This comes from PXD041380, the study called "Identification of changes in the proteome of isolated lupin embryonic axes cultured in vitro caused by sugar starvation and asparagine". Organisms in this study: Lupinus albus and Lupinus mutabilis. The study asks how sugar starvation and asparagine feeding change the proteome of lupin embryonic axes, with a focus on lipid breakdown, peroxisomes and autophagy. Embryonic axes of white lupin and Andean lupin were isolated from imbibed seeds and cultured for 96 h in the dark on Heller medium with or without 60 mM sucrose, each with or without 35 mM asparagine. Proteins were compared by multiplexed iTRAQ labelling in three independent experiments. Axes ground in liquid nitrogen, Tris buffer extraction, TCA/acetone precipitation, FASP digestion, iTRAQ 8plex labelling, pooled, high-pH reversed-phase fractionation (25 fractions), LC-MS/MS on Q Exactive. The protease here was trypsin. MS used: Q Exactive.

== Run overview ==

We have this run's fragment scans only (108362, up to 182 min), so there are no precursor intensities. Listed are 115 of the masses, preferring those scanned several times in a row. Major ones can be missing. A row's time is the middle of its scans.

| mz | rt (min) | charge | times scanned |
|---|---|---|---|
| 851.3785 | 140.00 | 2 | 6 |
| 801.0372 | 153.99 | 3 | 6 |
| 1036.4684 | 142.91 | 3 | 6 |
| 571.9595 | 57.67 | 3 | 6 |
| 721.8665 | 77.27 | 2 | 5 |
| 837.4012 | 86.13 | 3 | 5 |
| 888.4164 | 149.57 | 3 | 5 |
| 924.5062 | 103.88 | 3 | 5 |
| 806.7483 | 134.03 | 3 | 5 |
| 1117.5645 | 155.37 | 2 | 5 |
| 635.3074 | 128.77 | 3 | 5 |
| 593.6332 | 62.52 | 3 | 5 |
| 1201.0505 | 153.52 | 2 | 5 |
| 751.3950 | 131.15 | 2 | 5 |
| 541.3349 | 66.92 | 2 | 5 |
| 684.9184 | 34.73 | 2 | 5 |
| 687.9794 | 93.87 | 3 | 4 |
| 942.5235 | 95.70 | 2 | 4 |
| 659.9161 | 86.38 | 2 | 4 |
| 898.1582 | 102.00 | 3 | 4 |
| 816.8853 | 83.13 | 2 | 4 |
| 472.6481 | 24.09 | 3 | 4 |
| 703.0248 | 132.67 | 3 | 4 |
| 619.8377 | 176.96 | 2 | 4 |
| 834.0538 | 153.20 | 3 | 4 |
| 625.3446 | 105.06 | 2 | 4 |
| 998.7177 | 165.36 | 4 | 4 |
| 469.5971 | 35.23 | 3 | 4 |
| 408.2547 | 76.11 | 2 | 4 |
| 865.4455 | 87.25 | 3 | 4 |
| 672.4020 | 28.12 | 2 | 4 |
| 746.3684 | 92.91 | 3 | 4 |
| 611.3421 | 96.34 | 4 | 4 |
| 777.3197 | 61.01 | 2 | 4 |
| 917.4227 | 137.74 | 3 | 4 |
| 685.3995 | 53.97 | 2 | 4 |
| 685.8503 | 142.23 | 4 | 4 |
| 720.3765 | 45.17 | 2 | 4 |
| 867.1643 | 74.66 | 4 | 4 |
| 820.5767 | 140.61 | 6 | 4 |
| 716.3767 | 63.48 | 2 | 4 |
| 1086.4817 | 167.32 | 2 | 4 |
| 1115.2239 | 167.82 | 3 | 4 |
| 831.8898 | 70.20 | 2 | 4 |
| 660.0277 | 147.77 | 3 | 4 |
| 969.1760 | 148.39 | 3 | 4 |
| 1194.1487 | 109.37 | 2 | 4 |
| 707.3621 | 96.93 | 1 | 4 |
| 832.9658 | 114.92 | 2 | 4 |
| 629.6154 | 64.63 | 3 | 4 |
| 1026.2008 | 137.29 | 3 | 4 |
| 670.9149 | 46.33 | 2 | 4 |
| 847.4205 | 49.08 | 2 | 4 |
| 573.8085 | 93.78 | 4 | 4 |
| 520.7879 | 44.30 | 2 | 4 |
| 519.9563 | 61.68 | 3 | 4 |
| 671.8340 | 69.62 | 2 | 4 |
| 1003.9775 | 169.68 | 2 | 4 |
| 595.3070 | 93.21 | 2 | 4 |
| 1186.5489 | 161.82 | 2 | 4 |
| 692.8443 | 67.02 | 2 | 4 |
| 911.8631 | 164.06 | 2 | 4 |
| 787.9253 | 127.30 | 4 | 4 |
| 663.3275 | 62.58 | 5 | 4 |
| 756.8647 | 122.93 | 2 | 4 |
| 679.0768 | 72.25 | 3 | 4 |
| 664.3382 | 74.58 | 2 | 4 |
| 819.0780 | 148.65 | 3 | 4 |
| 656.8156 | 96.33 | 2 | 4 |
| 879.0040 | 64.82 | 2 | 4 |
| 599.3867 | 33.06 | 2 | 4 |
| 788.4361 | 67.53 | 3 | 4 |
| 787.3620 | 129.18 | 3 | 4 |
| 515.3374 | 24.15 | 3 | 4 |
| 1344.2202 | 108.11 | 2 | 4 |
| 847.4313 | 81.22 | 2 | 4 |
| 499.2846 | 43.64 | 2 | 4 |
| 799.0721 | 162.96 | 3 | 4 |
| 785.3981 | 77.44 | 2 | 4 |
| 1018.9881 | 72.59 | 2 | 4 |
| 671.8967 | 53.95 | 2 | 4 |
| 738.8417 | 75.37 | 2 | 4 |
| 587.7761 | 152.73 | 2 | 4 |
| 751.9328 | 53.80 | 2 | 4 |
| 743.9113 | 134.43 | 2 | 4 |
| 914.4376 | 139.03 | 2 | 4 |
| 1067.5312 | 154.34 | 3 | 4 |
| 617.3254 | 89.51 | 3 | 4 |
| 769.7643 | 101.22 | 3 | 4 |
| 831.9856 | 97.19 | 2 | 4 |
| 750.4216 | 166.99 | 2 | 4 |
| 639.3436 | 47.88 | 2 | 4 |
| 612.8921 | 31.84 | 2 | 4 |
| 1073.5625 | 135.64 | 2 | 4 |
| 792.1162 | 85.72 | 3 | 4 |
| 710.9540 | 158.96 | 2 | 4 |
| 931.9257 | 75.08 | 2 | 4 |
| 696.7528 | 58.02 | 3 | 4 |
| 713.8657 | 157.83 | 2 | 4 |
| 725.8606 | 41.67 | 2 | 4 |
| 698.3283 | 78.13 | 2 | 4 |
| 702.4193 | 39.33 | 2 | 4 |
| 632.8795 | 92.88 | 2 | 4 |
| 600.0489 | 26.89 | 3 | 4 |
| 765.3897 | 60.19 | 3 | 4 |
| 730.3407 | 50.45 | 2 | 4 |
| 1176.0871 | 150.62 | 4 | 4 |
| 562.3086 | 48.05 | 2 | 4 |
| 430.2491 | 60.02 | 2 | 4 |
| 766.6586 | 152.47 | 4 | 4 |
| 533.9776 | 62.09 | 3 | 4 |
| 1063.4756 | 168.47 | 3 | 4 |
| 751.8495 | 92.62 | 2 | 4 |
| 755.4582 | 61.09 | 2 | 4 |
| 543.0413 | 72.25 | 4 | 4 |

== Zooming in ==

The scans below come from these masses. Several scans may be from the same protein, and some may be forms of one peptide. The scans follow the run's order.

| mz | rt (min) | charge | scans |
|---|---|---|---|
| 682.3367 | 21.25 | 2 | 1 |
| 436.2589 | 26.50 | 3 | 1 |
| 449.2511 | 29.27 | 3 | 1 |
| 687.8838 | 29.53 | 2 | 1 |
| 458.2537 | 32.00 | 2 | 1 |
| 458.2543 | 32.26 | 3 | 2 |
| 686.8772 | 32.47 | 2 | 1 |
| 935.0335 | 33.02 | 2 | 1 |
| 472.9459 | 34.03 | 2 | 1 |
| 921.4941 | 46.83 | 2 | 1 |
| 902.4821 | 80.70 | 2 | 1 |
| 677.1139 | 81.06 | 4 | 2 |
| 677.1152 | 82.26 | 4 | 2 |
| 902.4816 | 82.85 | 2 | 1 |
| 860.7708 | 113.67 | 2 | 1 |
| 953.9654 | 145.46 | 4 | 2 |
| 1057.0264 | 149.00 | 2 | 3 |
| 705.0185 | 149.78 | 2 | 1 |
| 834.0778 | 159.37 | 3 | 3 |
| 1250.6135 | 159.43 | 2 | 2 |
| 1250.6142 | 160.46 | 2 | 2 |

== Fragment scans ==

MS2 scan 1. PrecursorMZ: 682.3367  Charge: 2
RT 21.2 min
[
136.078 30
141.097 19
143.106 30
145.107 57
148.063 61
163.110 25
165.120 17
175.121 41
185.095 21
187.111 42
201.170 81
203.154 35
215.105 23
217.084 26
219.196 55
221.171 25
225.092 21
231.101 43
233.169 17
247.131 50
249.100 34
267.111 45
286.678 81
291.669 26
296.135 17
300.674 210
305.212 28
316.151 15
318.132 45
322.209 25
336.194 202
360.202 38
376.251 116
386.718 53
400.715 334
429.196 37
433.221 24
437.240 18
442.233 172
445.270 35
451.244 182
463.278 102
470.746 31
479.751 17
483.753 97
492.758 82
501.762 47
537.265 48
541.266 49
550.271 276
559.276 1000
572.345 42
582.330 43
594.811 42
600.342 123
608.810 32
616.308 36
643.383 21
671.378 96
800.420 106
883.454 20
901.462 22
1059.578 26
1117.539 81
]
Putative peptide: (itraq8)-ASHAETTDVE, very high, 99%
Peak assignments:
[
136.078 30 = ?
141.097 19 = ?
143.106 30 = ?
145.107 57 = ?
148.063 61 = y1
163.110 25 = ?
165.120 17 = ?
175.121 41 = ?
185.095 21 = ?
187.111 42 = ?
201.170 81 = ?
203.154 35 = ?
215.105 23 = internal DV
217.084 26 = internal TD
219.196 55 = ?
221.171 25 = ?
225.092 21 = ?
231.101 43 = ?
233.169 17 = ?
247.131 50 = y2
249.100 34 = ?
267.111 45 = ?
286.678 81 = ?
291.669 26 = ?
296.135 17 = internal SHA
300.674 210 = ?
305.212 28 = intact tag
316.151 15 = internal TDV
318.132 45 = internal TTD
322.209 25 = ?
336.194 202 = ?
360.202 38 = ?
376.251 116 = b1
386.718 53 = ?
400.715 334 = b5²⁺
429.196 37 = ?
433.221 24 = ?
437.240 18 = ?
442.233 172 = b6-H2O²⁺
445.270 35 = b2-H2O
451.244 182 = b6²⁺
463.278 102 = b2
470.746 31 = ?
479.751 17 = ?
483.753 97 = ?
492.758 82 = b7-H2O²⁺
501.762 47 = b7²⁺
537.265 48 = ?
541.266 49 = ?
550.271 276 = b8-H2O²⁺
559.276 1000 = b8²⁺
572.345 42 = a3
582.330 43 = b3-H2O
594.811 42 = ?
600.342 123 = b3
608.810 32 = b9²⁺
616.308 36 = ?
643.383 21 = a4
671.378 96 = b4
800.420 106 = b5
883.454 20 = b6-H2O
901.462 22 = b6
1059.578 26 = ?
1117.539 81 = b8
]

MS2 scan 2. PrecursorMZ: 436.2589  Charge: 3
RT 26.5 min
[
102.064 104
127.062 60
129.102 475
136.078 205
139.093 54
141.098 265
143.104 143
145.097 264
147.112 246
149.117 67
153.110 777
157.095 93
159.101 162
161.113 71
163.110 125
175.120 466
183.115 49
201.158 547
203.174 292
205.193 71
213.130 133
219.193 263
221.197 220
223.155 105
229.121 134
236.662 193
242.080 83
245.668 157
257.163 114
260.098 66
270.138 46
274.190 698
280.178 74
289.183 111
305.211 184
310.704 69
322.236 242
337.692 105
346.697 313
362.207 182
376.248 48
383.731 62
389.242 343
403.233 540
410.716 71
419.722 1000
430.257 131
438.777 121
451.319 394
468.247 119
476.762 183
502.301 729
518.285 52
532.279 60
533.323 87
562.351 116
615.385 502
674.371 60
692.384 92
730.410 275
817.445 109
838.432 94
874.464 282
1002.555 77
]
Putative peptide: (itraq8)-KGSDLVEVR, high, 85%; or K(itraq8)GSDLVEVR, very low, 10%
The site of the modification is ambiguous.
Peak assignments (first sequence):
[
102.064 104 = ?
127.062 60 = ?
129.102 475 = ?
136.078 205 = ?
139.093 54 = ?
141.098 265 = ?
143.104 143 = ?
145.097 264 = ?
147.112 246 = ?
149.117 67 = ?
153.110 777 = ?
157.095 93 = ?
159.101 162 = ?
161.113 71 = ?
163.110 125 = ?
175.120 466 = y1
183.115 49 = ?
201.158 547 = ?
203.174 292 = ?
205.193 71 = ?
213.130 133 = ?
219.193 263 = ?
221.197 220 = ?
223.155 105 = ?
229.121 134 = ?
236.662 193 = b2-H2O²⁺
242.080 83 = ?
245.668 157 = b2²⁺
257.163 114 = y2-NH3
260.098 66 = ?
270.138 46 = ?
274.190 698 = y2
280.178 74 = b3-H2O²⁺
289.183 111 = b3²⁺
305.211 184 = ?
310.704 69 = ?
322.236 242 = ?
337.692 105 = b4-H2O²⁺
346.697 313 = b4²⁺
362.207 182 = ?
376.248 48 = ?
383.731 62 = ?
389.242 343 = ?
403.233 540 = y3
410.716 71 = ?
419.722 1000 = ?
430.257 131 = precursor-H2O³⁺
438.777 121 = ?
451.319 394 = ?
468.247 119 = ?
476.762 183 = ?
502.301 729 = y4
518.285 52 = ?
532.279 60 = ?
533.323 87 = ?
562.351 116 = ?
615.385 502 = y5
674.371 60 = b4-H2O
692.384 92 = b4
730.410 275 = y6
817.445 109 = y7
838.432 94 = ?
874.464 282 = y8
1002.555 77 = ?
]

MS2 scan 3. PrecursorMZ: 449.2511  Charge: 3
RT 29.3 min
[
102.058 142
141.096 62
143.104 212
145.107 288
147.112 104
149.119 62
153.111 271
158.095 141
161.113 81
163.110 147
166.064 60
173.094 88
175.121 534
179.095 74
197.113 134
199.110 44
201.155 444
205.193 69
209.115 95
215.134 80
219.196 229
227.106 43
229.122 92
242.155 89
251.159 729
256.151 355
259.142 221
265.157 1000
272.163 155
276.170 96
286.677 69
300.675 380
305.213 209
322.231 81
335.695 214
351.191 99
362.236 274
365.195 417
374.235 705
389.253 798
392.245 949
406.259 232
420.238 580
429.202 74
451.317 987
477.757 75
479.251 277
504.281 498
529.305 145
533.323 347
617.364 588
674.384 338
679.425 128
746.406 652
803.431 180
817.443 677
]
Putative peptide: (itraq8)-SHAELDLTR, very high, 99%
Peak assignments:
[
102.058 142 = ?
141.096 62 = ?
143.104 212 = ?
145.107 288 = ?
147.112 104 = ?
149.119 62 = ?
153.111 271 = ?
158.095 141 = y1-NH3
161.113 81 = ?
163.110 147 = ?
166.064 60 = ?
173.094 88 = ?
175.121 534 = y1
179.095 74 = ?
197.113 134 = ?
199.110 44 = ?
201.155 444 = ?
205.193 69 = ?
209.115 95 = ?
215.134 80 = ?
219.196 229 = ?
227.106 43 = ?
229.122 92 = ?
242.155 89 = ?
251.159 729 = ?
256.151 355 = b2-H2O²⁺
259.142 221 = y2-NH3
265.157 1000 = b2²⁺
272.163 155 = ?
276.170 96 = y2
286.677 69 = ?
300.675 380 = b3²⁺
305.213 209 = intact tag
322.231 81 = ?
335.695 214 = ?
351.191 99 = ?
362.236 274 = ?
365.195 417 = b4²⁺
374.235 705 = ?
389.253 798 = y3
392.245 949 = b1
406.259 232 = ?
420.238 580 = ?
429.202 74 = internal AELD
451.317 987 = ?
477.757 75 = y8²⁺
479.251 277 = b6²⁺
504.281 498 = y4
529.305 145 = b2
533.323 347 = ?
617.364 588 = y5
674.384 338 = ?
679.425 128 = ?
746.406 652 = y6
803.431 180 = ?
817.443 677 = y7
]

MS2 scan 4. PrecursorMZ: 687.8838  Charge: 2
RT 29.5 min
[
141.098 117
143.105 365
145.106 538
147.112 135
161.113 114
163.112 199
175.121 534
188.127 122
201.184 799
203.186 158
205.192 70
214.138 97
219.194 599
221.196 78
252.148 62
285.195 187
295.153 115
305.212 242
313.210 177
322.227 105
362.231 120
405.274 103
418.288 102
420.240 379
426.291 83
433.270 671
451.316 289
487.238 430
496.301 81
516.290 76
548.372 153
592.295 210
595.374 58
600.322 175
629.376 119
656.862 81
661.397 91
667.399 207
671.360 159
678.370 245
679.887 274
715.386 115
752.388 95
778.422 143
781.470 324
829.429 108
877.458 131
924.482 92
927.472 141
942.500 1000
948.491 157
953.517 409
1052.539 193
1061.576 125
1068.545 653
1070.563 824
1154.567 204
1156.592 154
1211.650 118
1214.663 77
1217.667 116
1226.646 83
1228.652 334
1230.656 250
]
Putative peptide: (itraq8)-DGDSVVALHR as its M+2 isotope, very high, 99%
Peak assignments:
[
141.098 117 = ?
143.105 365 = ?
145.106 538 = ?
147.112 135 = ?
161.113 114 = ?
163.112 199 = ?
175.121 534 = y1
188.127 122 = ?
201.184 799 = ?
203.186 158 = ?
205.192 70 = ?
214.138 97 = ?
219.194 599 = ?
221.196 78 = ?
252.148 62 = ?
285.195 187 = ?
295.153 115 = y2-NH3
305.212 242 = intact tag
313.210 177 = ?
322.227 105 = ?
362.231 120 = ?
405.274 103 = ?
418.288 102 = ?
420.240 379 = b1
426.291 83 = ?
433.270 671 = ?
451.316 289 = ?
487.238 430 = ?
496.301 81 = y4
516.290 76 = ?
548.372 153 = ?
592.295 210 = b3
595.374 58 = y5
600.322 175 = ?
629.376 119 = ?
656.862 81 = ?
661.397 91 = ?
667.399 207 = ?
671.360 159 = ?
678.370 245 = precursor-NH3²⁺
679.887 274 = ?
715.386 115 = ?
752.388 95 = ?
778.422 143 = ?
781.470 324 = y7
829.429 108 = ?
877.458 131 = b6
924.482 92 = ?
927.472 141 = ?
942.500 1000 = ?
948.491 157 = b7
953.517 409 = y9
1052.539 193 = ?
1061.576 125 = b8
1068.545 653 = ?
1070.563 824 = ?
1154.567 204 = ?
1156.592 154 = ?
1211.650 118 = ?
1214.663 77 = ?
1217.667 116 = ?
1226.646 83 = ?
1228.652 334 = ?
1230.656 250 = ?
]

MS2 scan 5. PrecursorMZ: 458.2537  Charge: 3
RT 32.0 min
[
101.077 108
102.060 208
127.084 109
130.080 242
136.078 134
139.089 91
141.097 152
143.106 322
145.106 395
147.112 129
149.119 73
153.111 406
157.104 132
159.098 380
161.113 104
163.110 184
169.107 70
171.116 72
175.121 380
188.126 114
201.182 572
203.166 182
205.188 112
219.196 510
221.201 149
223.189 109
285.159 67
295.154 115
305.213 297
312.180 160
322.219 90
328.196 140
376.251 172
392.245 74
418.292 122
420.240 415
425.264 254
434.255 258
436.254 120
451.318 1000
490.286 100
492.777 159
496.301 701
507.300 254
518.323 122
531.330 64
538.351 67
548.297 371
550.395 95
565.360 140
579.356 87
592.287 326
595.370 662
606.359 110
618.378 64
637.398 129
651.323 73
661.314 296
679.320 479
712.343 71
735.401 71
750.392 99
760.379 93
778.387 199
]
Putative peptide: (itraq8)-DGDSVVALHR, very high, 99%
Peak assignments:
[
101.077 108 = ?
102.060 208 = ?
127.084 109 = ?
130.080 242 = ?
136.078 134 = ?
139.089 91 = ?
141.097 152 = ?
143.106 322 = ?
145.106 395 = ?
147.112 129 = ?
149.119 73 = ?
153.111 406 = ?
157.104 132 = ?
159.098 380 = ?
161.113 104 = ?
163.110 184 = ?
169.107 70 = ?
171.116 72 = ?
175.121 380 = y1
188.126 114 = ?
201.182 572 = ?
203.166 182 = ?
205.188 112 = ?
219.196 510 = ?
221.201 149 = ?
223.189 109 = ?
285.159 67 = ?
295.154 115 = y2-NH3
305.213 297 = intact tag
312.180 160 = y2
322.219 90 = ?
328.196 140 = ?
376.251 172 = ?
392.245 74 = a1
418.292 122 = ?
420.240 415 = b1
425.264 254 = y3
434.255 258 = ?
436.254 120 = ?
451.318 1000 = ?
490.286 100 = ?
492.777 159 = ?
496.301 701 = y4
507.300 254 = ?
518.323 122 = ?
531.330 64 = ?
538.351 67 = ?
548.297 371 = ?
550.395 95 = ?
565.360 140 = ?
579.356 87 = ?
592.287 326 = b3
595.370 662 = y5
606.359 110 = ?
618.378 64 = ?
637.398 129 = ?
651.323 73 = a4
661.314 296 = b4-H2O
679.320 479 = b4
712.343 71 = ?
735.401 71 = ?
750.392 99 = a5
760.379 93 = b5-H2O
778.387 199 = b5
]

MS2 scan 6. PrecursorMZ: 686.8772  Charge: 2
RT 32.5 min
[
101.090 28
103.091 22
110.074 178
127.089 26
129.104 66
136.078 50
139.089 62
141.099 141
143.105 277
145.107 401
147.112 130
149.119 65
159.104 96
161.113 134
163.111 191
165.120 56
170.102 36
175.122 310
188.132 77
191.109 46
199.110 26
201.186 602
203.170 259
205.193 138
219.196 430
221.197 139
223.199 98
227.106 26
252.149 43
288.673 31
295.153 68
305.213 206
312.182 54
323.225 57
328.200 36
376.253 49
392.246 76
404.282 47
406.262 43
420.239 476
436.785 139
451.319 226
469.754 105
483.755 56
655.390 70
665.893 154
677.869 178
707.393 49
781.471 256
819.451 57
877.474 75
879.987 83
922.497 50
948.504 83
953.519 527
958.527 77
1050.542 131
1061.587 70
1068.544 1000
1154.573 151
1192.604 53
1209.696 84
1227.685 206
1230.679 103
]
The same neutral mass as scan 5, in a different charge state and at about the same time. The peaks in common include that scan's b1, y1 and y2.
Putative peptide: (itraq8)-DGDSVVALHR, very high, 99%
Peak assignments:
[
101.090 28 = ?
103.091 22 = ?
110.074 178 = immonium H
127.089 26 = ?
129.104 66 = ?
136.078 50 = ?
139.089 62 = ?
141.099 141 = ?
143.105 277 = ?
145.107 401 = ?
147.112 130 = ?
149.119 65 = ?
159.104 96 = ?
161.113 134 = ?
163.111 191 = ?
165.120 56 = ?
170.102 36 = ?
175.122 310 = y1
188.132 77 = ?
191.109 46 = ?
199.110 26 = ?
201.186 602 = ?
203.170 259 = ?
205.193 138 = ?
219.196 430 = ?
221.197 139 = ?
223.199 98 = ?
227.106 26 = ?
252.149 43 = ?
288.673 31 = ?
295.153 68 = y2-NH3
305.213 206 = intact tag
312.182 54 = y2
323.225 57 = ?
328.200 36 = ?
376.253 49 = ?
392.246 76 = a1
404.282 47 = ?
406.262 43 = ?
420.239 476 = b1
436.785 139 = ?
451.319 226 = ?
469.754 105 = ?
483.755 56 = ?
655.390 70 = ?
665.893 154 = ?
677.869 178 = precursor-H2O²⁺
707.393 49 = ?
781.471 256 = y7
819.451 57 = ?
877.474 75 = b6
879.987 83 = ?
922.497 50 = ?
948.504 83 = b7
953.519 527 = y9
958.527 77 = ?
1050.542 131 = ?
1061.587 70 = b8
1068.544 1000 = ?
1154.573 151 = ?
1192.604 53 = ?
1209.696 84 = ?
1227.685 206 = ?
1230.679 103 = ?
]

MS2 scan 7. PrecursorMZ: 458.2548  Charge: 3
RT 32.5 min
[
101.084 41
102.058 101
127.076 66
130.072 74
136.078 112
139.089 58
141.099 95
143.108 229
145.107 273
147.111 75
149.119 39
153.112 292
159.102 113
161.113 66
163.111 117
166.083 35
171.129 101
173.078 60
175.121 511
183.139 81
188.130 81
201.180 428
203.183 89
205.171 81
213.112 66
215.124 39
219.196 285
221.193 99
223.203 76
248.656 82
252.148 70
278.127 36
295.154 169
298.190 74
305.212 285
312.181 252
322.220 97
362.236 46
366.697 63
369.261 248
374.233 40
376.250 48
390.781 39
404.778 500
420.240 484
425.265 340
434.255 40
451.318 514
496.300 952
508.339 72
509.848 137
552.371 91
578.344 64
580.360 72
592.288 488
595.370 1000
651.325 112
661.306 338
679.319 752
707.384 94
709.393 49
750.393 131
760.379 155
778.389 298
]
Same neutral mass as scan 6, at another charge and at about the same time. Recurring here: that scan's b1, y1 and y2.
Putative peptide: (itraq8)-DGDSVVALHR, very high, 99%
Peak assignments:
[
101.084 41 = ?
102.058 101 = ?
127.076 66 = ?
130.072 74 = ?
136.078 112 = ?
139.089 58 = ?
141.099 95 = ?
143.108 229 = ?
145.107 273 = ?
147.111 75 = ?
149.119 39 = ?
153.112 292 = ?
159.102 113 = ?
161.113 66 = ?
163.111 117 = ?
166.083 35 = ?
171.129 101 = ?
173.078 60 = ?
175.121 511 = y1
183.139 81 = ?
188.130 81 = ?
201.180 428 = ?
203.183 89 = ?
205.171 81 = ?
213.112 66 = ?
215.124 39 = ?
219.196 285 = ?
221.193 99 = ?
223.203 76 = ?
248.656 82 = y4²⁺
252.148 70 = ?
278.127 36 = ?
295.154 169 = y2-NH3
298.190 74 = y5²⁺
305.212 285 = intact tag
312.181 252 = y2
322.220 97 = ?
362.236 46 = ?
366.697 63 = ?
369.261 248 = ?
374.233 40 = ?
376.250 48 = ?
390.781 39 = ?
404.778 500 = ?
420.240 484 = b1
425.265 340 = y3
434.255 40 = ?
451.318 514 = ?
496.300 952 = y4
508.339 72 = ?
509.848 137 = ?
552.371 91 = ?
578.344 64 = y5-NH3
580.360 72 = ?
592.288 488 = b3
595.370 1000 = y5
651.325 112 = a4
661.306 338 = b4-H2O
679.319 752 = b4
707.384 94 = ?
709.393 49 = ?
750.393 131 = a5
760.379 155 = b5-H2O
778.389 298 = b5
]

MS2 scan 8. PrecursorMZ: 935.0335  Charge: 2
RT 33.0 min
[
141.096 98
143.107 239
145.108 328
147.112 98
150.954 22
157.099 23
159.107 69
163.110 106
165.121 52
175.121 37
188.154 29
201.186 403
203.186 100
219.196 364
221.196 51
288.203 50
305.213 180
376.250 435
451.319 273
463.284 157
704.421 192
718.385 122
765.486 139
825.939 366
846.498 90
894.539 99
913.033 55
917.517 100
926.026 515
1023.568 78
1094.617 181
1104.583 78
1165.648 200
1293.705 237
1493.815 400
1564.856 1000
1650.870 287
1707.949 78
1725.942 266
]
Putative peptide: (itraq8)-ASLQAAEETGRK(itraq8), very high, 99%
Peak assignments:
[
141.096 98 = ?
143.107 239 = ?
145.108 328 = ?
147.112 98 = ?
150.954 22 = ?
157.099 23 = ?
159.107 69 = ?
163.110 106 = ?
165.121 52 = ?
175.121 37 = ?
188.154 29 = ?
201.186 403 = ?
203.186 100 = ?
219.196 364 = ?
221.196 51 = ?
288.203 50 = ?
305.213 180 = intact tag
376.250 435 = b1
451.319 273 = y1
463.284 157 = b2
704.421 192 = b4
718.385 122 = ?
765.486 139 = y4
825.939 366 = ?
846.498 90 = b6
894.539 99 = y5
913.033 55 = ?
917.517 100 = ?
926.026 515 = precursor-H2O²⁺
1023.568 78 = y6
1094.617 181 = y7
1104.583 78 = b8
1165.648 200 = y8
1293.705 237 = y9
1493.815 400 = y11
1564.856 1000 = ?
1650.870 287 = ?
1707.949 78 = ?
1725.942 266 = ?
]

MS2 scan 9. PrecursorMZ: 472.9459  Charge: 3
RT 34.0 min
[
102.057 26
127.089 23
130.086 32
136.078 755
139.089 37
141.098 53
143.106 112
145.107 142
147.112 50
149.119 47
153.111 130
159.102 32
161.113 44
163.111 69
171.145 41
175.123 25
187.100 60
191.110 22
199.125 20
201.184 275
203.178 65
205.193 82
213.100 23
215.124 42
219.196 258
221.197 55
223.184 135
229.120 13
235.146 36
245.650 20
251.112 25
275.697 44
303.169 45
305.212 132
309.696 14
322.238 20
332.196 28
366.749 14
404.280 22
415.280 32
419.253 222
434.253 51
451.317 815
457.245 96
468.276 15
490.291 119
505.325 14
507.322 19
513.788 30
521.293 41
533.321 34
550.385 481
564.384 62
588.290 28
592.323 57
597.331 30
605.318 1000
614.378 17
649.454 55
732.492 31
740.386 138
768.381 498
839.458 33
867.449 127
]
Putative peptide: (itraq8)-NAN(deam)YVVK(itraq8), very high, 99%
Peak assignments:
[
102.057 26 = ?
127.089 23 = ?
130.086 32 = ?
136.078 755 = ?
139.089 37 = ?
141.098 53 = ?
143.106 112 = ?
145.107 142 = ?
147.112 50 = ?
149.119 47 = ?
153.111 130 = ?
159.102 32 = ?
161.113 44 = ?
163.111 69 = ?
171.145 41 = ?
175.123 25 = ?
187.100 60 = ?
191.110 22 = ?
199.125 20 = ?
201.184 275 = ?
203.178 65 = ?
205.193 82 = ?
213.100 23 = ?
215.124 42 = ?
219.196 258 = ?
221.197 55 = ?
223.184 135 = ?
229.120 13 = ?
235.146 36 = ?
245.650 20 = ?
251.112 25 = ?
275.697 44 = y2²⁺
303.169 45 = ?
305.212 132 = intact tag
309.696 14 = ?
322.238 20 = ?
332.196 28 = ?
366.749 14 = ?
404.280 22 = ?
415.280 32 = ?
419.253 222 = b1
434.253 51 = ?
451.317 815 = y1
457.245 96 = ?
468.276 15 = ?
490.291 119 = b2
505.325 14 = ?
507.322 19 = ?
513.788 30 = ?
521.293 41 = ?
533.321 34 = ?
550.385 481 = y2
564.384 62 = ?
588.290 28 = b3-NH3
592.323 57 = ?
597.331 30 = ?
605.318 1000 = b3
614.378 17 = ?
649.454 55 = y3
732.492 31 = ?
740.386 138 = a4
768.381 498 = b4
839.458 33 = a5
867.449 127 = b5
]

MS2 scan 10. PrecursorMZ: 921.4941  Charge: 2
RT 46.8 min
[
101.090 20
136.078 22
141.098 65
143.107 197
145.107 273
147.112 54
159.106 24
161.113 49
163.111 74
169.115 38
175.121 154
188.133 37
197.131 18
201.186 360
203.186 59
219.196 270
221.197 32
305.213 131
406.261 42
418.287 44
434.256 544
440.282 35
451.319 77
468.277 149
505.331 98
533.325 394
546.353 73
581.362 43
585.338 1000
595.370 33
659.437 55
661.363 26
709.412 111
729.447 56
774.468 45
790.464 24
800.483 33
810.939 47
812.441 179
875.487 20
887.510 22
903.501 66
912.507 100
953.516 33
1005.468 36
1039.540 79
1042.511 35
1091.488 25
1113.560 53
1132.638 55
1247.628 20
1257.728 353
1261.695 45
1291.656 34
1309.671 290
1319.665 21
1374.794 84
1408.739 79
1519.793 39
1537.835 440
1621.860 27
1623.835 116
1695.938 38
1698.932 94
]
Putative peptide: (itraq8)-EVPVASMDNSGK(itraq8), very high, 99%
Peak assignments:
[
101.090 20 = ?
136.078 22 = ?
141.098 65 = ?
143.107 197 = ?
145.107 273 = ?
147.112 54 = ?
159.106 24 = ?
161.113 49 = ?
163.111 74 = ?
169.115 38 = ?
175.121 154 = ?
188.133 37 = ?
197.131 18 = ?
201.186 360 = ?
203.186 59 = ?
219.196 270 = ?
221.197 32 = ?
305.213 131 = intact tag
406.261 42 = a1
418.287 44 = ?
434.256 544 = b1
440.282 35 = ?
451.319 77 = y1
468.277 149 = ?
505.331 98 = a2
533.325 394 = b2
546.353 73 = ?
581.362 43 = ?
585.338 1000 = ?
595.370 33 = y3
659.437 55 = ?
661.363 26 = ?
709.412 111 = y4
729.447 56 = b4
774.468 45 = ?
790.464 24 = ?
800.483 33 = b5
810.939 47 = ?
812.441 179 = ?
875.487 20 = ?
887.510 22 = b6
903.501 66 = ?
912.507 100 = ?
953.516 33 = ?
1005.468 36 = ?
1039.540 79 = ?
1042.511 35 = y7
1091.488 25 = ?
1113.560 53 = y8
1132.638 55 = ?
1247.628 20 = b9
1257.728 353 = ?
1261.695 45 = ?
1291.656 34 = y10-H2O
1309.671 290 = y10
1319.665 21 = ?
1374.794 84 = ?
1408.739 79 = y11
1519.793 39 = ?
1537.835 440 = ?
1621.860 27 = ?
1623.835 116 = ?
1695.938 38 = ?
1698.932 94 = ?
]

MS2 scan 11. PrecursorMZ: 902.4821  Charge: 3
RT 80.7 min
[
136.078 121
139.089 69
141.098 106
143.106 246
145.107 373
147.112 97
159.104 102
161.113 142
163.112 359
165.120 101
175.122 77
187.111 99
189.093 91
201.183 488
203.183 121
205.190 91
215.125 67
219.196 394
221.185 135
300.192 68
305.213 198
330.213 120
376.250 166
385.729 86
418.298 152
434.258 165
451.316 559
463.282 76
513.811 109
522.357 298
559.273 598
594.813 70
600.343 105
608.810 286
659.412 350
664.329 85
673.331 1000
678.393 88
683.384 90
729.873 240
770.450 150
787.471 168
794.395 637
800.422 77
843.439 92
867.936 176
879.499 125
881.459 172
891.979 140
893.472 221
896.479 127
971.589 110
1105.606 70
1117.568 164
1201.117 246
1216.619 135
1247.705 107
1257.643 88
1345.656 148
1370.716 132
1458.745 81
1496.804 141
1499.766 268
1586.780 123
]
Against scan 1, the neutral mass is about 1341.77 Da heavier. Shared peaks include that scan's b1, b2, b3, b5, b8²⁺ and b9²⁺.
Putative peptide: (itraq8)-ASHAETTDVEIEFAIQHAK(itraq8), very high, 99%
Peak assignments:
[
136.078 121 = ?
139.089 69 = ?
141.098 106 = ?
143.106 246 = ?
145.107 373 = ?
147.112 97 = ?
159.104 102 = ?
161.113 142 = ?
163.112 359 = ?
165.120 101 = ?
175.122 77 = ?
187.111 99 = ?
189.093 91 = ?
201.183 488 = ?
203.183 121 = ?
205.190 91 = ?
215.125 67 = ?
219.196 394 = ?
221.185 135 = ?
300.192 68 = ?
305.213 198 = intact tag
330.213 120 = y3²⁺
376.250 166 = b1
385.729 86 = y4-NH3²⁺
418.298 152 = ?
434.258 165 = ?
451.316 559 = y1
463.282 76 = b2
513.811 109 = ?
522.357 298 = y2
559.273 598 = b8²⁺
594.813 70 = ?
600.343 105 = b3
608.810 286 = b9²⁺
659.412 350 = y3
664.329 85 = b10-H2O²⁺
673.331 1000 = b10²⁺
678.393 88 = ?
683.384 90 = ?
729.873 240 = b11²⁺
770.450 150 = y4-NH3
787.471 168 = y4
794.395 637 = b12²⁺
800.422 77 = b5
843.439 92 = ?
867.936 176 = b13²⁺
879.499 125 = ?
881.459 172 = ?
891.979 140 = ?
893.472 221 = ?
896.479 127 = precursor-H2O³⁺
971.589 110 = y6
1105.606 70 = ?
1117.568 164 = ?
1201.117 246 = ?
1216.619 135 = b9
1247.705 107 = y8
1257.643 88 = ?
1345.656 148 = b10
1370.716 132 = ?
1458.745 81 = b11
1496.804 141 = ?
1499.766 268 = ?
1586.780 123 = ?
]

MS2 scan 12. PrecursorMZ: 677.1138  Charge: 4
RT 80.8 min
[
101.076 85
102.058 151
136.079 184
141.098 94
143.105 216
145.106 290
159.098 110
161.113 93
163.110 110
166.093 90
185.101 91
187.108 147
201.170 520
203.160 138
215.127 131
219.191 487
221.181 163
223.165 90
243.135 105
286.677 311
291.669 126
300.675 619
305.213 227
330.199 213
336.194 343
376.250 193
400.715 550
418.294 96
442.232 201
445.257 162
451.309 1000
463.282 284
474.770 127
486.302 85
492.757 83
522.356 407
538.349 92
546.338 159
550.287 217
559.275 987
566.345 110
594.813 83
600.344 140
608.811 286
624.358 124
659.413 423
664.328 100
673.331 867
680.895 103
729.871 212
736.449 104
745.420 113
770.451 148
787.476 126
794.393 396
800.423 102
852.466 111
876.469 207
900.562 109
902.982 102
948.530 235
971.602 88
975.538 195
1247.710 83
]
The same neutral mass as scan 11, at another charge and at about the same time. Recurring here: that scan's b10²⁺, b11²⁺, b12²⁺, y2, y3, y4, y6 and y8.
Putative peptide: (itraq8)-ASHAETTDVEIEFAIQHAK(itraq8), very high, 99%
Peak assignments:
[
101.076 85 = ?
102.058 151 = ?
136.079 184 = ?
141.098 94 = ?
143.105 216 = ?
145.106 290 = ?
159.098 110 = ?
161.113 93 = ?
163.110 110 = ?
166.093 90 = ?
185.101 91 = ?
187.108 147 = ?
201.170 520 = ?
203.160 138 = ?
215.127 131 = ?
219.191 487 = ?
221.181 163 = ?
223.165 90 = ?
243.135 105 = internal EI
286.677 311 = ?
291.669 126 = b3-H2O²⁺
300.675 619 = b3²⁺
305.213 227 = intact tag
330.199 213 = ?
336.194 343 = b4²⁺
376.250 193 = b1
400.715 550 = b5²⁺
418.294 96 = ?
442.232 201 = b6-H2O²⁺
445.257 162 = ?
451.309 1000 = ?
463.282 284 = b2
474.770 127 = ?
486.302 85 = y6²⁺
492.757 83 = b7-H2O²⁺
522.356 407 = y2
538.349 92 = ?
546.338 159 = ?
550.287 217 = ?
559.275 987 = b8²⁺
566.345 110 = ?
594.813 83 = ?
600.344 140 = b3
608.811 286 = b9²⁺
624.358 124 = y8²⁺
659.413 423 = y3
664.328 100 = b10-H2O²⁺
673.331 867 = b10²⁺
680.895 103 = y9²⁺
729.871 212 = b11²⁺
736.449 104 = ?
745.420 113 = y10²⁺
770.451 148 = y4-NH3
787.476 126 = y4
794.393 396 = b12²⁺
800.423 102 = b5
852.466 111 = y12²⁺
876.469 207 = ?
900.562 109 = y5
902.982 102 = y13²⁺
948.530 235 = ?
971.602 88 = y6
975.538 195 = ?
1247.710 83 = y8
]

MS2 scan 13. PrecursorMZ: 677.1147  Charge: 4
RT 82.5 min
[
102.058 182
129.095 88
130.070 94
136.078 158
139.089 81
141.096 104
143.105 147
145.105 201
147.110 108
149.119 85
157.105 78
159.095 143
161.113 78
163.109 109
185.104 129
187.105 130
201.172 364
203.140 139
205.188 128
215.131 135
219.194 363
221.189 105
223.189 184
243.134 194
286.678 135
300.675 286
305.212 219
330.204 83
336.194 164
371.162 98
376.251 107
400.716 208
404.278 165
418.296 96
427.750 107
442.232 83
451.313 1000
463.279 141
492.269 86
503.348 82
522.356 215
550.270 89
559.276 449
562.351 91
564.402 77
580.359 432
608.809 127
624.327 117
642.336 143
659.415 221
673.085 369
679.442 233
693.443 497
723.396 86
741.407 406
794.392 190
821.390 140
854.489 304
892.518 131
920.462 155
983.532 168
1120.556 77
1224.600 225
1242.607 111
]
The same precursor as scan 12, but 2 min later. Recurring here: scan 12's b3²⁺, b4²⁺, b5²⁺, b8²⁺, b9²⁺, b12²⁺, y2 and y3.
Putative peptide: (itraq8)-ASHAETTDVEIEFAIQHAK(itraq8), very high, 99%
Peak assignments:
[
102.058 182 = ?
129.095 88 = ?
130.070 94 = ?
136.078 158 = ?
139.089 81 = ?
141.096 104 = ?
143.105 147 = ?
145.105 201 = ?
147.110 108 = ?
149.119 85 = ?
157.105 78 = ?
159.095 143 = ?
161.113 78 = ?
163.109 109 = ?
185.104 129 = ?
187.105 130 = ?
201.172 364 = ?
203.140 139 = ?
205.188 128 = ?
215.131 135 = ?
219.194 363 = ?
221.189 105 = ?
223.189 184 = ?
243.134 194 = ?
286.678 135 = ?
300.675 286 = b3²⁺
305.212 219 = intact tag
330.204 83 = y3²⁺
336.194 164 = b4²⁺
371.162 98 = ?
376.251 107 = b1
400.716 208 = b5²⁺
404.278 165 = ?
418.296 96 = ?
427.750 107 = ?
442.232 83 = b6-H2O²⁺
451.313 1000 = y1
463.279 141 = b2
492.269 86 = ?
503.348 82 = ?
522.356 215 = y2
550.270 89 = b8-H2O²⁺
559.276 449 = b8²⁺
562.351 91 = ?
564.402 77 = ?
580.359 432 = ?
608.809 127 = b9²⁺
624.327 117 = ?
642.336 143 = ?
659.415 221 = y3
673.085 369 = ?
679.442 233 = ?
693.443 497 = ?
723.396 86 = ?
741.407 406 = ?
794.392 190 = b12²⁺
821.390 140 = ?
854.489 304 = ?
892.518 131 = ?
920.462 155 = ?
983.532 168 = ?
1120.556 77 = ?
1224.600 225 = ?
1242.607 111 = ?
]

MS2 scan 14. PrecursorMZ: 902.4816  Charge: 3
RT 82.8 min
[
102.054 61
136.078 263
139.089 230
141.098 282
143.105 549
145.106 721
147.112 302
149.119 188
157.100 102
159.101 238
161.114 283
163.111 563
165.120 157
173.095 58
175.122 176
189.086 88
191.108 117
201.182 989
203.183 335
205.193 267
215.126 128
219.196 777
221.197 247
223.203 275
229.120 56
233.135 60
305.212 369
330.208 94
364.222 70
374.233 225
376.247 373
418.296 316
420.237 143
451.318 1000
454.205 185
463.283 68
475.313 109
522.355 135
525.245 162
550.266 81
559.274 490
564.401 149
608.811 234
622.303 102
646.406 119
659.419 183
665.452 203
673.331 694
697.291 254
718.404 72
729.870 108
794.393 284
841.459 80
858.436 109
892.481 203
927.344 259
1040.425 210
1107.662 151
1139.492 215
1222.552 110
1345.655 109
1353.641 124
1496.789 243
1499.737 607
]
Same precursor as scan 11, but 2 min later. Shared peaks include that scan's b10, b10²⁺, b11²⁺, b12²⁺, y1, y2, y3 and y3²⁺.
Putative peptide: (itraq8)-ASHAETTDVEIEFAIQHAK(itraq8), very high, 99%
Peak assignments:
[
102.054 61 = immonium E
136.078 263 = ?
139.089 230 = ?
141.098 282 = ?
143.105 549 = ?
145.106 721 = ?
147.112 302 = ?
149.119 188 = ?
157.100 102 = ?
159.101 238 = ?
161.114 283 = ?
163.111 563 = ?
165.120 157 = ?
173.095 58 = ?
175.122 176 = ?
189.086 88 = ?
191.108 117 = ?
201.182 989 = ?
203.183 335 = ?
205.193 267 = ?
215.126 128 = ?
219.196 777 = ?
221.197 247 = ?
223.203 275 = ?
229.120 56 = ?
233.135 60 = ?
305.212 369 = intact tag
330.208 94 = y3²⁺
364.222 70 = ?
374.233 225 = ?
376.247 373 = b1
418.296 316 = ?
420.237 143 = ?
451.318 1000 = y1
454.205 185 = ?
463.283 68 = b2
475.313 109 = ?
522.355 135 = y2
525.245 162 = ?
550.266 81 = b8-H2O²⁺
559.274 490 = b8²⁺
564.401 149 = ?
608.811 234 = b9²⁺
622.303 102 = ?
646.406 119 = ?
659.419 183 = y3
665.452 203 = ?
673.331 694 = b10²⁺
697.291 254 = ?
718.404 72 = ?
729.870 108 = b11²⁺
794.393 284 = b12²⁺
841.459 80 = ?
858.436 109 = ?
892.481 203 = ?
927.344 259 = ?
1040.425 210 = ?
1107.662 151 = ?
1139.492 215 = ?
1222.552 110 = ?
1345.655 109 = b10
1353.641 124 = ?
1496.789 243 = ?
1499.737 607 = ?
]

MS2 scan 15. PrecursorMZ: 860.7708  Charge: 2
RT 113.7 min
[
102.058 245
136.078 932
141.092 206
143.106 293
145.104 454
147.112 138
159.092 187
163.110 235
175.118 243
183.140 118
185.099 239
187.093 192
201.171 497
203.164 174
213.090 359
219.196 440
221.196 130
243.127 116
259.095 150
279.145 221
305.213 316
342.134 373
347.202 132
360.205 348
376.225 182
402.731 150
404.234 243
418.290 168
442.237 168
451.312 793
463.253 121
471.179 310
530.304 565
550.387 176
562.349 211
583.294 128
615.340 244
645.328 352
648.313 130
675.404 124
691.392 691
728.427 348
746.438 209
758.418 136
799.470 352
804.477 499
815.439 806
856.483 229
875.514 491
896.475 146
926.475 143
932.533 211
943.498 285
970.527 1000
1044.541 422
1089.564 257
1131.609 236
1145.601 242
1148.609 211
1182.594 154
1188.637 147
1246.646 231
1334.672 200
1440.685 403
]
Putative peptide: not identified

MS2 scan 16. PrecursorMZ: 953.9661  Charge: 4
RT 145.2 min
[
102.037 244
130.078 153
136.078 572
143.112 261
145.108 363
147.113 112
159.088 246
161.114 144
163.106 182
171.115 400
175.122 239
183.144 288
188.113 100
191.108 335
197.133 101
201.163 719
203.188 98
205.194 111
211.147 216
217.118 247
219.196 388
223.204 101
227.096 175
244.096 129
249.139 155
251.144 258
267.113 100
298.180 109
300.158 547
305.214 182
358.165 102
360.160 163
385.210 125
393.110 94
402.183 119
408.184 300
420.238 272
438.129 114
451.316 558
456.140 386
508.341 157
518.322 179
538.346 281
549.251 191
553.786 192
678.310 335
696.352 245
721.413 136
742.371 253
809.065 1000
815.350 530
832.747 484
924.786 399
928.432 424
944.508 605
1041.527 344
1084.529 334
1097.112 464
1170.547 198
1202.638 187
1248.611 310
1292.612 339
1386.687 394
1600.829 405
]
Putative peptide: unknown

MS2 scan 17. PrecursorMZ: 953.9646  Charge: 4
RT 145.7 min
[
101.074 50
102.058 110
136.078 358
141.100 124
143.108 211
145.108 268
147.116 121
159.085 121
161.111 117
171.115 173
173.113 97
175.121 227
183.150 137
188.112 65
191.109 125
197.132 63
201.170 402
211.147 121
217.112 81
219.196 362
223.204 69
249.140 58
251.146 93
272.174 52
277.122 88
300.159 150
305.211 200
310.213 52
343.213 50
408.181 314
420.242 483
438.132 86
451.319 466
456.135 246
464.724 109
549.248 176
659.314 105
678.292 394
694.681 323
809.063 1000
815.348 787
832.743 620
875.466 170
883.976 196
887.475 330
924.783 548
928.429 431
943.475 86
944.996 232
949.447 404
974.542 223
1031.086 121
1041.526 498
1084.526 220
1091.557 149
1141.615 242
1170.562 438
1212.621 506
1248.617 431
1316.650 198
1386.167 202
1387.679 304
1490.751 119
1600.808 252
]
Putative peptide: (itraq8)-DVVASHLDSGRPLDEEGVEDAFELLHEMNER, moderate, 70%; or (itraq8)-DVIASHLDSGRPVDEEGVEDAFELLHEMNER, very low, 15%
More than one peptide fits the precursor and some of the fragments.
Peak assignments (first sequence):
[
101.074 50 = ?
102.058 110 = ?
136.078 358 = ?
141.100 124 = ?
143.108 211 = ?
145.108 268 = ?
147.116 121 = ?
159.085 121 = ?
161.111 117 = ?
171.115 173 = internal VA
173.113 97 = ?
175.121 227 = y1
183.150 137 = internal PL-CO
188.112 65 = ?
191.109 125 = ?
197.132 63 = ?
201.170 402 = ?
211.147 121 = internal PL
217.112 81 = ?
219.196 362 = ?
223.204 69 = ?
249.140 58 = ?
251.146 93 = ?
272.174 52 = ?
277.122 88 = internal FE
300.159 150 = ?
305.211 200 = intact tag
310.213 52 = ?
343.213 50 = ?
408.181 314 = y6²⁺
420.242 483 = b1
438.132 86 = ?
451.319 466 = ?
456.135 246 = ?
464.724 109 = y7²⁺
549.248 176 = y4
659.314 105 = y10²⁺
678.292 394 = y5
694.681 323 = b17³⁺
809.063 1000 = b20³⁺
815.348 787 = y6
832.743 620 = b21³⁺
875.466 170 = b14-NH3²⁺
883.976 196 = b14²⁺
887.475 330 = ?
924.783 548 = b23³⁺
928.429 431 = y7
943.475 86 = ?
944.996 232 = ?
949.447 404 = precursor-H2O⁴⁺
974.542 223 = ?
1031.086 121 = ?
1041.526 498 = y8
1084.526 220 = ?
1091.557 149 = ?
1141.615 242 = b8
1170.562 438 = y9
1212.621 506 = ?
1248.617 431 = b21²⁺
1316.650 198 = ?
1386.167 202 = ?
1387.679 304 = ?
1490.751 119 = b25-H2O²⁺
1600.808 252 = ?
]

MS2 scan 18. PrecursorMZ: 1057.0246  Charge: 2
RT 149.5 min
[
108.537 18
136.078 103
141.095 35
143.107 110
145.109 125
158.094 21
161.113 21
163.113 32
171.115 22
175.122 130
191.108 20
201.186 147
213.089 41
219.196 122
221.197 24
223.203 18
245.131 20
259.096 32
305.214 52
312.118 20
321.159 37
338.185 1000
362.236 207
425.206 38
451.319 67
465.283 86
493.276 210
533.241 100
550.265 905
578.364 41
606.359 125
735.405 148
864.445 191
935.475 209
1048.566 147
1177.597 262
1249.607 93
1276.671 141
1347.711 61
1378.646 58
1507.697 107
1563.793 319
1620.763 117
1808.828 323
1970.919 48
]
Putative peptide: (itraq8)-GMIEEALEVATDPDYR, very high, 99%
Peak assignments:
[
108.537 18 = ?
136.078 103 = immonium Y
141.095 35 = ?
143.107 110 = ?
145.109 125 = ?
158.094 21 = y1-NH3
161.113 21 = ?
163.113 32 = ?
171.115 22 = internal VA
175.122 130 = y1
191.108 20 = ?
201.186 147 = ?
213.089 41 = internal DP
219.196 122 = ?
221.197 24 = ?
223.203 18 = ?
245.131 20 = internal MI
259.096 32 = ?
305.214 52 = intact tag
312.118 20 = ?
321.159 37 = y2-NH3
338.185 1000 = y2
362.236 207 = b1
425.206 38 = ?
451.319 67 = ?
465.283 86 = a2
493.276 210 = b2
533.241 100 = y9²⁺
550.265 905 = y4
578.364 41 = a3
606.359 125 = b3
735.405 148 = b4
864.445 191 = b5
935.475 209 = b6
1048.566 147 = b7
1177.597 262 = b8
1249.607 93 = y11
1276.671 141 = b9
1347.711 61 = b10
1378.646 58 = y12
1507.697 107 = y13
1563.793 319 = b12
1620.763 117 = y14
1808.828 323 = ?
1970.919 48 = ?
]

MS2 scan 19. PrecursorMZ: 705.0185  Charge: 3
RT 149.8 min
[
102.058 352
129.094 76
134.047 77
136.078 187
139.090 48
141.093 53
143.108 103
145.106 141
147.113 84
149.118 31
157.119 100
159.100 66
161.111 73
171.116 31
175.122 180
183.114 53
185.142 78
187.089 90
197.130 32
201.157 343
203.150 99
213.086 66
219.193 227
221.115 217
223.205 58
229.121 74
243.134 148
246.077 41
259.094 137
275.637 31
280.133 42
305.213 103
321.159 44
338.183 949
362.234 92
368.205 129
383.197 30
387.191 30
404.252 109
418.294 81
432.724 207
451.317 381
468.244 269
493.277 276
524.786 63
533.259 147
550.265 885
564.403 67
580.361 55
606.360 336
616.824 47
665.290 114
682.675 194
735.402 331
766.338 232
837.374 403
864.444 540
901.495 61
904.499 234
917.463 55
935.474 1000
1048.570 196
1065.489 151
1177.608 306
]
Same neutral mass as scan 18, in a different charge state and at about the same time. The peaks in common include that scan's b4, b5, b6, b7, b8, y1, y2 and y4.
Putative peptide: (itraq8)-GMIEEALEVATDPDYR, very high, 99%
Peak assignments:
[
102.058 352 = ?
129.094 76 = ?
134.047 77 = ?
136.078 187 = immonium Y
139.090 48 = ?
141.093 53 = ?
143.108 103 = ?
145.106 141 = ?
147.113 84 = ?
149.118 31 = ?
157.119 100 = ?
159.100 66 = ?
161.111 73 = ?
171.116 31 = ?
175.122 180 = y1
183.114 53 = ?
185.142 78 = ?
187.089 90 = ?
197.130 32 = ?
201.157 343 = ?
203.150 99 = ?
213.086 66 = internal DP
219.193 227 = ?
221.115 217 = ?
223.205 58 = ?
229.121 74 = internal EV
243.134 148 = internal IE
246.077 41 = ?
259.094 137 = internal EE
275.637 31 = y4²⁺
280.133 42 = ?
305.213 103 = intact tag
321.159 44 = y2-NH3
338.183 949 = y2
362.234 92 = b1
368.205 129 = ?
383.197 30 = ?
387.191 30 = internal VATD
404.252 109 = ?
418.294 81 = ?
432.724 207 = ?
451.317 381 = ?
468.244 269 = ?
493.277 276 = b2
524.786 63 = ?
533.259 147 = ?
550.265 885 = y4
564.403 67 = ?
580.361 55 = ?
606.360 336 = b3
616.824 47 = ?
665.290 114 = y5
682.675 194 = ?
735.402 331 = b4
766.338 232 = y6
837.374 403 = y7
864.444 540 = b5
901.495 61 = ?
904.499 234 = ?
917.463 55 = b6-H2O
935.474 1000 = b6
1048.570 196 = b7
1065.489 151 = y9
1177.608 306 = b8
]

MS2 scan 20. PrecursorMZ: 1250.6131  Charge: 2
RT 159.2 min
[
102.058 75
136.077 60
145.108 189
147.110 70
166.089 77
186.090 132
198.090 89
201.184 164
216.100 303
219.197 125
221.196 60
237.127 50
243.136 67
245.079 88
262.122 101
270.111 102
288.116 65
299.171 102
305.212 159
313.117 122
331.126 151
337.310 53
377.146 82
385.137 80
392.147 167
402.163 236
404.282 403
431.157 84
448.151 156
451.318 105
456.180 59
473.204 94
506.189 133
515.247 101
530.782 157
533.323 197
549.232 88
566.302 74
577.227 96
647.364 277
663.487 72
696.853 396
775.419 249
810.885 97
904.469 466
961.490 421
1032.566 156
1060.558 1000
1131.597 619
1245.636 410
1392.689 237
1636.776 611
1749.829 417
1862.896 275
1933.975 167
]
Putative peptide: (itraq8)-VENQEGVANFDEILANTDAF, very high, 99%
Peak assignments:
[
102.058 75 = ?
136.077 60 = ?
145.108 189 = ?
147.110 70 = ?
166.089 77 = y1
186.090 132 = ?
198.090 89 = ?
201.184 164 = ?
216.100 303 = internal NT
219.197 125 = ?
221.196 60 = ?
237.127 50 = y2
243.136 67 = internal EI
245.079 88 = internal DE
262.122 101 = ?
270.111 102 = internal TDA-H2O
288.116 65 = internal TDA
299.171 102 = internal LAN
305.212 159 = intact tag
313.117 122 = internal NTD-H2O
331.126 151 = internal NTD
337.310 53 = ?
377.146 82 = internal NFD
385.137 80 = ?
392.147 167 = internal FDE
402.163 236 = internal ANTD
404.282 403 = b1
431.157 84 = ?
448.151 156 = ?
451.318 105 = ?
456.180 59 = ?
473.204 94 = ?
506.189 133 = internal NFDE
515.247 101 = ?
530.782 157 = ?
533.323 197 = b2
549.232 88 = y5-H2O
566.302 74 = ?
577.227 96 = ?
647.364 277 = b3
663.487 72 = ?
696.853 396 = ?
775.419 249 = b4
810.885 97 = ?
904.469 466 = b5
961.490 421 = b6
1032.566 156 = a7
1060.558 1000 = b7
1131.597 619 = b8
1245.636 410 = b9
1392.689 237 = b10
1636.776 611 = b12
1749.829 417 = ?
1862.896 275 = ?
1933.975 167 = b15
]

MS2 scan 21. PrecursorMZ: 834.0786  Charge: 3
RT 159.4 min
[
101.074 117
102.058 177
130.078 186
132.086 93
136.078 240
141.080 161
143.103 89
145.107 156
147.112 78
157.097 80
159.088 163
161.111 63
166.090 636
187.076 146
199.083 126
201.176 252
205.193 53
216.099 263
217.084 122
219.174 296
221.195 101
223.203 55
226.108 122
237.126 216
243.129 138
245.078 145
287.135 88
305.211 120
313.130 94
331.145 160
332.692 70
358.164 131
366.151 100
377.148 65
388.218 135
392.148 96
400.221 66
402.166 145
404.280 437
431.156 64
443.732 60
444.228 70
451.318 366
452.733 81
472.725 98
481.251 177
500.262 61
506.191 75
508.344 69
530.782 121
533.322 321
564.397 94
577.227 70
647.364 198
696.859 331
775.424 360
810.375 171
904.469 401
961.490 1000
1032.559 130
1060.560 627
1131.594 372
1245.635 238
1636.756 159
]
The same neutral mass as scan 20, at another charge and at about the same time. Shared peaks include scan 20's b3, b4, b5, b6, b7, b8, b9 and y2.
Putative peptide: (itraq8)-VENQEGVANFDEILANTDAF, very high, 99%
Peak assignments:
[
101.074 117 = ?
102.058 177 = ?
130.078 186 = ?
132.086 93 = ?
136.078 240 = ?
141.080 161 = ?
143.103 89 = ?
145.107 156 = ?
147.112 78 = ?
157.097 80 = ?
159.088 163 = ?
161.111 63 = ?
166.090 636 = ?
187.076 146 = ?
199.083 126 = ?
201.176 252 = ?
205.193 53 = ?
216.099 263 = ?
217.084 122 = ?
219.174 296 = ?
221.195 101 = ?
223.203 55 = ?
226.108 122 = ?
237.126 216 = y2
243.129 138 = ?
245.078 145 = ?
287.135 88 = internal ANT
305.211 120 = intact tag
313.130 94 = ?
331.145 160 = ?
332.692 70 = ?
358.164 131 = ?
366.151 100 = ?
377.148 65 = internal NFD
388.218 135 = ?
392.148 96 = ?
400.221 66 = internal LANT
402.166 145 = ?
404.280 437 = b1
431.156 64 = ?
443.732 60 = ?
444.228 70 = ?
451.318 366 = ?
452.733 81 = ?
472.725 98 = ?
481.251 177 = ?
500.262 61 = ?
506.191 75 = ?
508.344 69 = ?
530.782 121 = ?
533.322 321 = b2
564.397 94 = ?
577.227 70 = ?
647.364 198 = b3
696.859 331 = ?
775.424 360 = b4
810.375 171 = ?
904.469 401 = b5
961.490 1000 = b6
1032.559 130 = a7
1060.560 627 = b7
1131.594 372 = b8
1245.635 238 = b9
1636.756 159 = ?
]

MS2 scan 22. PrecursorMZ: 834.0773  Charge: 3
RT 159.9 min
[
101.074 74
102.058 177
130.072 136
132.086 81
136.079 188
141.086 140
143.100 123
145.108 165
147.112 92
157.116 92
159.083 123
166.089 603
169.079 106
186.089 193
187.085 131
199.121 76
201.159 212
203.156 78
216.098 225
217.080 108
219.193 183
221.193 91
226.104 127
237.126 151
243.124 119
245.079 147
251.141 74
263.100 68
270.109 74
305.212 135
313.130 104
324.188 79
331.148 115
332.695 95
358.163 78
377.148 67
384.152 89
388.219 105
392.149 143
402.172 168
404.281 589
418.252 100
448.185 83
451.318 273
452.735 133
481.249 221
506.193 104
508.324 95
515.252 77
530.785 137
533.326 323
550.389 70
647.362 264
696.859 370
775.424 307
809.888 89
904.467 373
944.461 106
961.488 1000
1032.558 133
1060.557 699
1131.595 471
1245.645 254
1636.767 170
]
Same neutral mass as scan 20, at another charge. Shared peaks include scan 20's b5, b6, b7, b8, b9, b12, y1 and y2.
Putative peptide: (itraq8)-VENQEGVANFDEILANTDAF, very high, 99%
Peak assignments:
[
101.074 74 = ?
102.058 177 = ?
130.072 136 = ?
132.086 81 = ?
136.079 188 = ?
141.086 140 = ?
143.100 123 = ?
145.108 165 = ?
147.112 92 = ?
157.116 92 = ?
159.083 123 = ?
166.089 603 = y1
169.079 106 = ?
186.089 193 = internal AN
187.085 131 = ?
199.121 76 = ?
201.159 212 = ?
203.156 78 = ?
216.098 225 = internal NT
217.080 108 = internal TD
219.193 183 = ?
221.193 91 = ?
226.104 127 = ?
237.126 151 = y2
243.124 119 = ?
245.079 147 = internal DE
251.141 74 = ?
263.100 68 = internal FD
270.109 74 = ?
305.212 135 = intact tag
313.130 104 = ?
324.188 79 = ?
331.148 115 = ?
332.695 95 = ?
358.163 78 = internal DEI
377.148 67 = internal NFD
384.152 89 = ?
388.219 105 = ?
392.149 143 = ?
402.172 168 = ?
404.281 589 = b1
418.252 100 = ?
448.185 83 = internal ANFD
451.318 273 = ?
452.735 133 = ?
481.249 221 = ?
506.193 104 = ?
508.324 95 = ?
515.252 77 = ?
530.785 137 = ?
533.326 323 = b2
550.389 70 = ?
647.362 264 = b3
696.859 370 = ?
775.424 307 = b4
809.888 89 = ?
904.467 373 = b5
944.461 106 = b6-NH3
961.488 1000 = b6
1032.558 133 = a7
1060.557 699 = b7
1131.595 471 = b8
1245.645 254 = b9
1636.767 170 = b12
]

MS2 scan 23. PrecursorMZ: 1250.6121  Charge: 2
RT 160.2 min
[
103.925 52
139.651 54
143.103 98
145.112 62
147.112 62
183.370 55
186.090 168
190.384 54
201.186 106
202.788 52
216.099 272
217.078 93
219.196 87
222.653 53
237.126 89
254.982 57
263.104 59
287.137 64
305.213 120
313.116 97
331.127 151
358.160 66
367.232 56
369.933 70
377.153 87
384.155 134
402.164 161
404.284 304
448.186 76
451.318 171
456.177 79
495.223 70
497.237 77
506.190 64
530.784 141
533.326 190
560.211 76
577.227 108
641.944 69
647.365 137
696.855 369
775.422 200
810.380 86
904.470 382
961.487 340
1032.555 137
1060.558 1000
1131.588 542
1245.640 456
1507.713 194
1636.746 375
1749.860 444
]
The same neutral mass as scan 22, in a different charge state and at about the same time. The peaks in common include that scan's b4, b5, b6, b7, b8, b9, b12 and y2.
Putative peptide: (itraq8)-VENQEGVANFDEILANTDAF, very high, 99%
Peak assignments:
[
103.925 52 = ?
139.651 54 = ?
143.103 98 = ?
145.112 62 = ?
147.112 62 = ?
183.370 55 = ?
186.090 168 = ?
190.384 54 = ?
201.186 106 = ?
202.788 52 = ?
216.099 272 = internal NT
217.078 93 = ?
219.196 87 = ?
222.653 53 = ?
237.126 89 = y2
254.982 57 = ?
263.104 59 = internal FD
287.137 64 = internal ANT
305.213 120 = intact tag
313.116 97 = internal NTD-H2O
331.127 151 = internal NTD
358.160 66 = internal DEI
367.232 56 = ?
369.933 70 = ?
377.153 87 = ?
384.155 134 = ?
402.164 161 = internal ANTD
404.284 304 = b1
448.186 76 = internal ANFD
451.318 171 = ?
456.177 79 = ?
495.223 70 = ?
497.237 77 = ?
506.190 64 = internal NFDE
530.784 141 = ?
533.326 190 = b2
560.211 76 = ?
577.227 108 = ?
641.944 69 = ?
647.365 137 = b3
696.855 369 = ?
775.422 200 = b4
810.380 86 = ?
904.470 382 = b5
961.487 340 = b6
1032.555 137 = ?
1060.558 1000 = b7
1131.588 542 = b8
1245.640 456 = b9
1507.713 194 = b11
1636.746 375 = b12
1749.860 444 = b13
]

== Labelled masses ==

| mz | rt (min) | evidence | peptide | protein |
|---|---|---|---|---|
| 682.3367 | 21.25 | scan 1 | (itraq8)-ASHAETTDVE | Pyruvate kinase (A0A6A4NXZ6) |
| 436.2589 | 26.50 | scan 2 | (itraq8)-KGSDLVEVR (site uncertain) | Pyruvate kinase (A0A6A4NXZ6) |
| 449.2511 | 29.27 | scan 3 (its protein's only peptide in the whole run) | (itraq8)-SHAELDLTR | GDP-L-fucose synthase (A0A6A4NVZ8) (rests on one peptide) |
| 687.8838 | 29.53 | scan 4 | (itraq8)-DGDSVVALHR as its M+2 isotope | Pyruvate kinase (A0A6A4NXZ6) |
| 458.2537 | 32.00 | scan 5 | (itraq8)-DGDSVVALHR | Pyruvate kinase (A0A6A4NXZ6) |
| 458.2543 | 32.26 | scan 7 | (itraq8)-DGDSVVALHR | Pyruvate kinase (A0A6A4NXZ6) |
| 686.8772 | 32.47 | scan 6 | (itraq8)-DGDSVVALHR | Pyruvate kinase (A0A6A4NXZ6) |
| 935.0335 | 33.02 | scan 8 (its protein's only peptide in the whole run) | (itraq8)-ASLQAAEETGRK(itraq8) | Protein arginine N-methyltransferase (A0A6A4PQG1) (rests on one peptide) |
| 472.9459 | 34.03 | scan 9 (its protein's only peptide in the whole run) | (itraq8)-NAN(deam)YVVK(itraq8) | MD-2-related lipid-recognition domain-containing protein (A0AAV1X8V0) (rests on one peptide) |
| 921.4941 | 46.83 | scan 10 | (itraq8)-EVPVASMDNSGK(itraq8) | Coatomer subunit beta' (A0AAV1XKZ3) |
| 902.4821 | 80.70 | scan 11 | (itraq8)-ASHAETTDVEIEFAIQHAK(itraq8) | Pyruvate kinase (A0A6A4NXZ6) |
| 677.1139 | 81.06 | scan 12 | (itraq8)-ASHAETTDVEIEFAIQHAK(itraq8) | Pyruvate kinase (A0A6A4NXZ6) |
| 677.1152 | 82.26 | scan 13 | (itraq8)-ASHAETTDVEIEFAIQHAK(itraq8) | Pyruvate kinase (A0A6A4NXZ6) |
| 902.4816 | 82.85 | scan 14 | (itraq8)-ASHAETTDVEIEFAIQHAK(itraq8) | Pyruvate kinase (A0A6A4NXZ6) |
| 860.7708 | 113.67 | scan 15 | unknown | - |
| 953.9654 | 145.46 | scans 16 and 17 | (itraq8)-DVVASHLDSGRPLDEEGVEDAFELLHEMNER (uncertain) | - |
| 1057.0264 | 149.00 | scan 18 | (itraq8)-GMIEEALEVATDPDYR | Coatomer subunit beta' (A0AAV1XKZ3) |
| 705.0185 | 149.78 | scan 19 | (itraq8)-GMIEEALEVATDPDYR | Coatomer subunit beta' (A0AAV1XKZ3) |
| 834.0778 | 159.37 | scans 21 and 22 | (itraq8)-VENQEGVANFDEILANTDAF | Pyruvate kinase (A0A6A4NXZ6) |
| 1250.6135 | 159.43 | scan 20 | (itraq8)-VENQEGVANFDEILANTDAF | Pyruvate kinase (A0A6A4NXZ6) |
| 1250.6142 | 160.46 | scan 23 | (itraq8)-VENQEGVANFDEILANTDAF | Pyruvate kinase (A0A6A4NXZ6) |

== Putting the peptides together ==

- Scans 1, 2, 4, 5, 6, 7, 11, 12, 13, 14, 20, 21, 22 and 23: 5 peptides of Pyruvate kinase (Lalb_Chr16g0385431, A0A6A4NXZ6, Lupinus albus). These scans cover residues 203-211, 227-246, 449-467 and 474-483 of its 496 residues.
- Scans 10, 18 and 19: 2 peptides of Coatomer subunit beta' (LLUT_LOCUS23088, A0AAV1XKZ3, Lupinus luteus). These scans cover residues 302-313 and 630-645 of its 919 residues.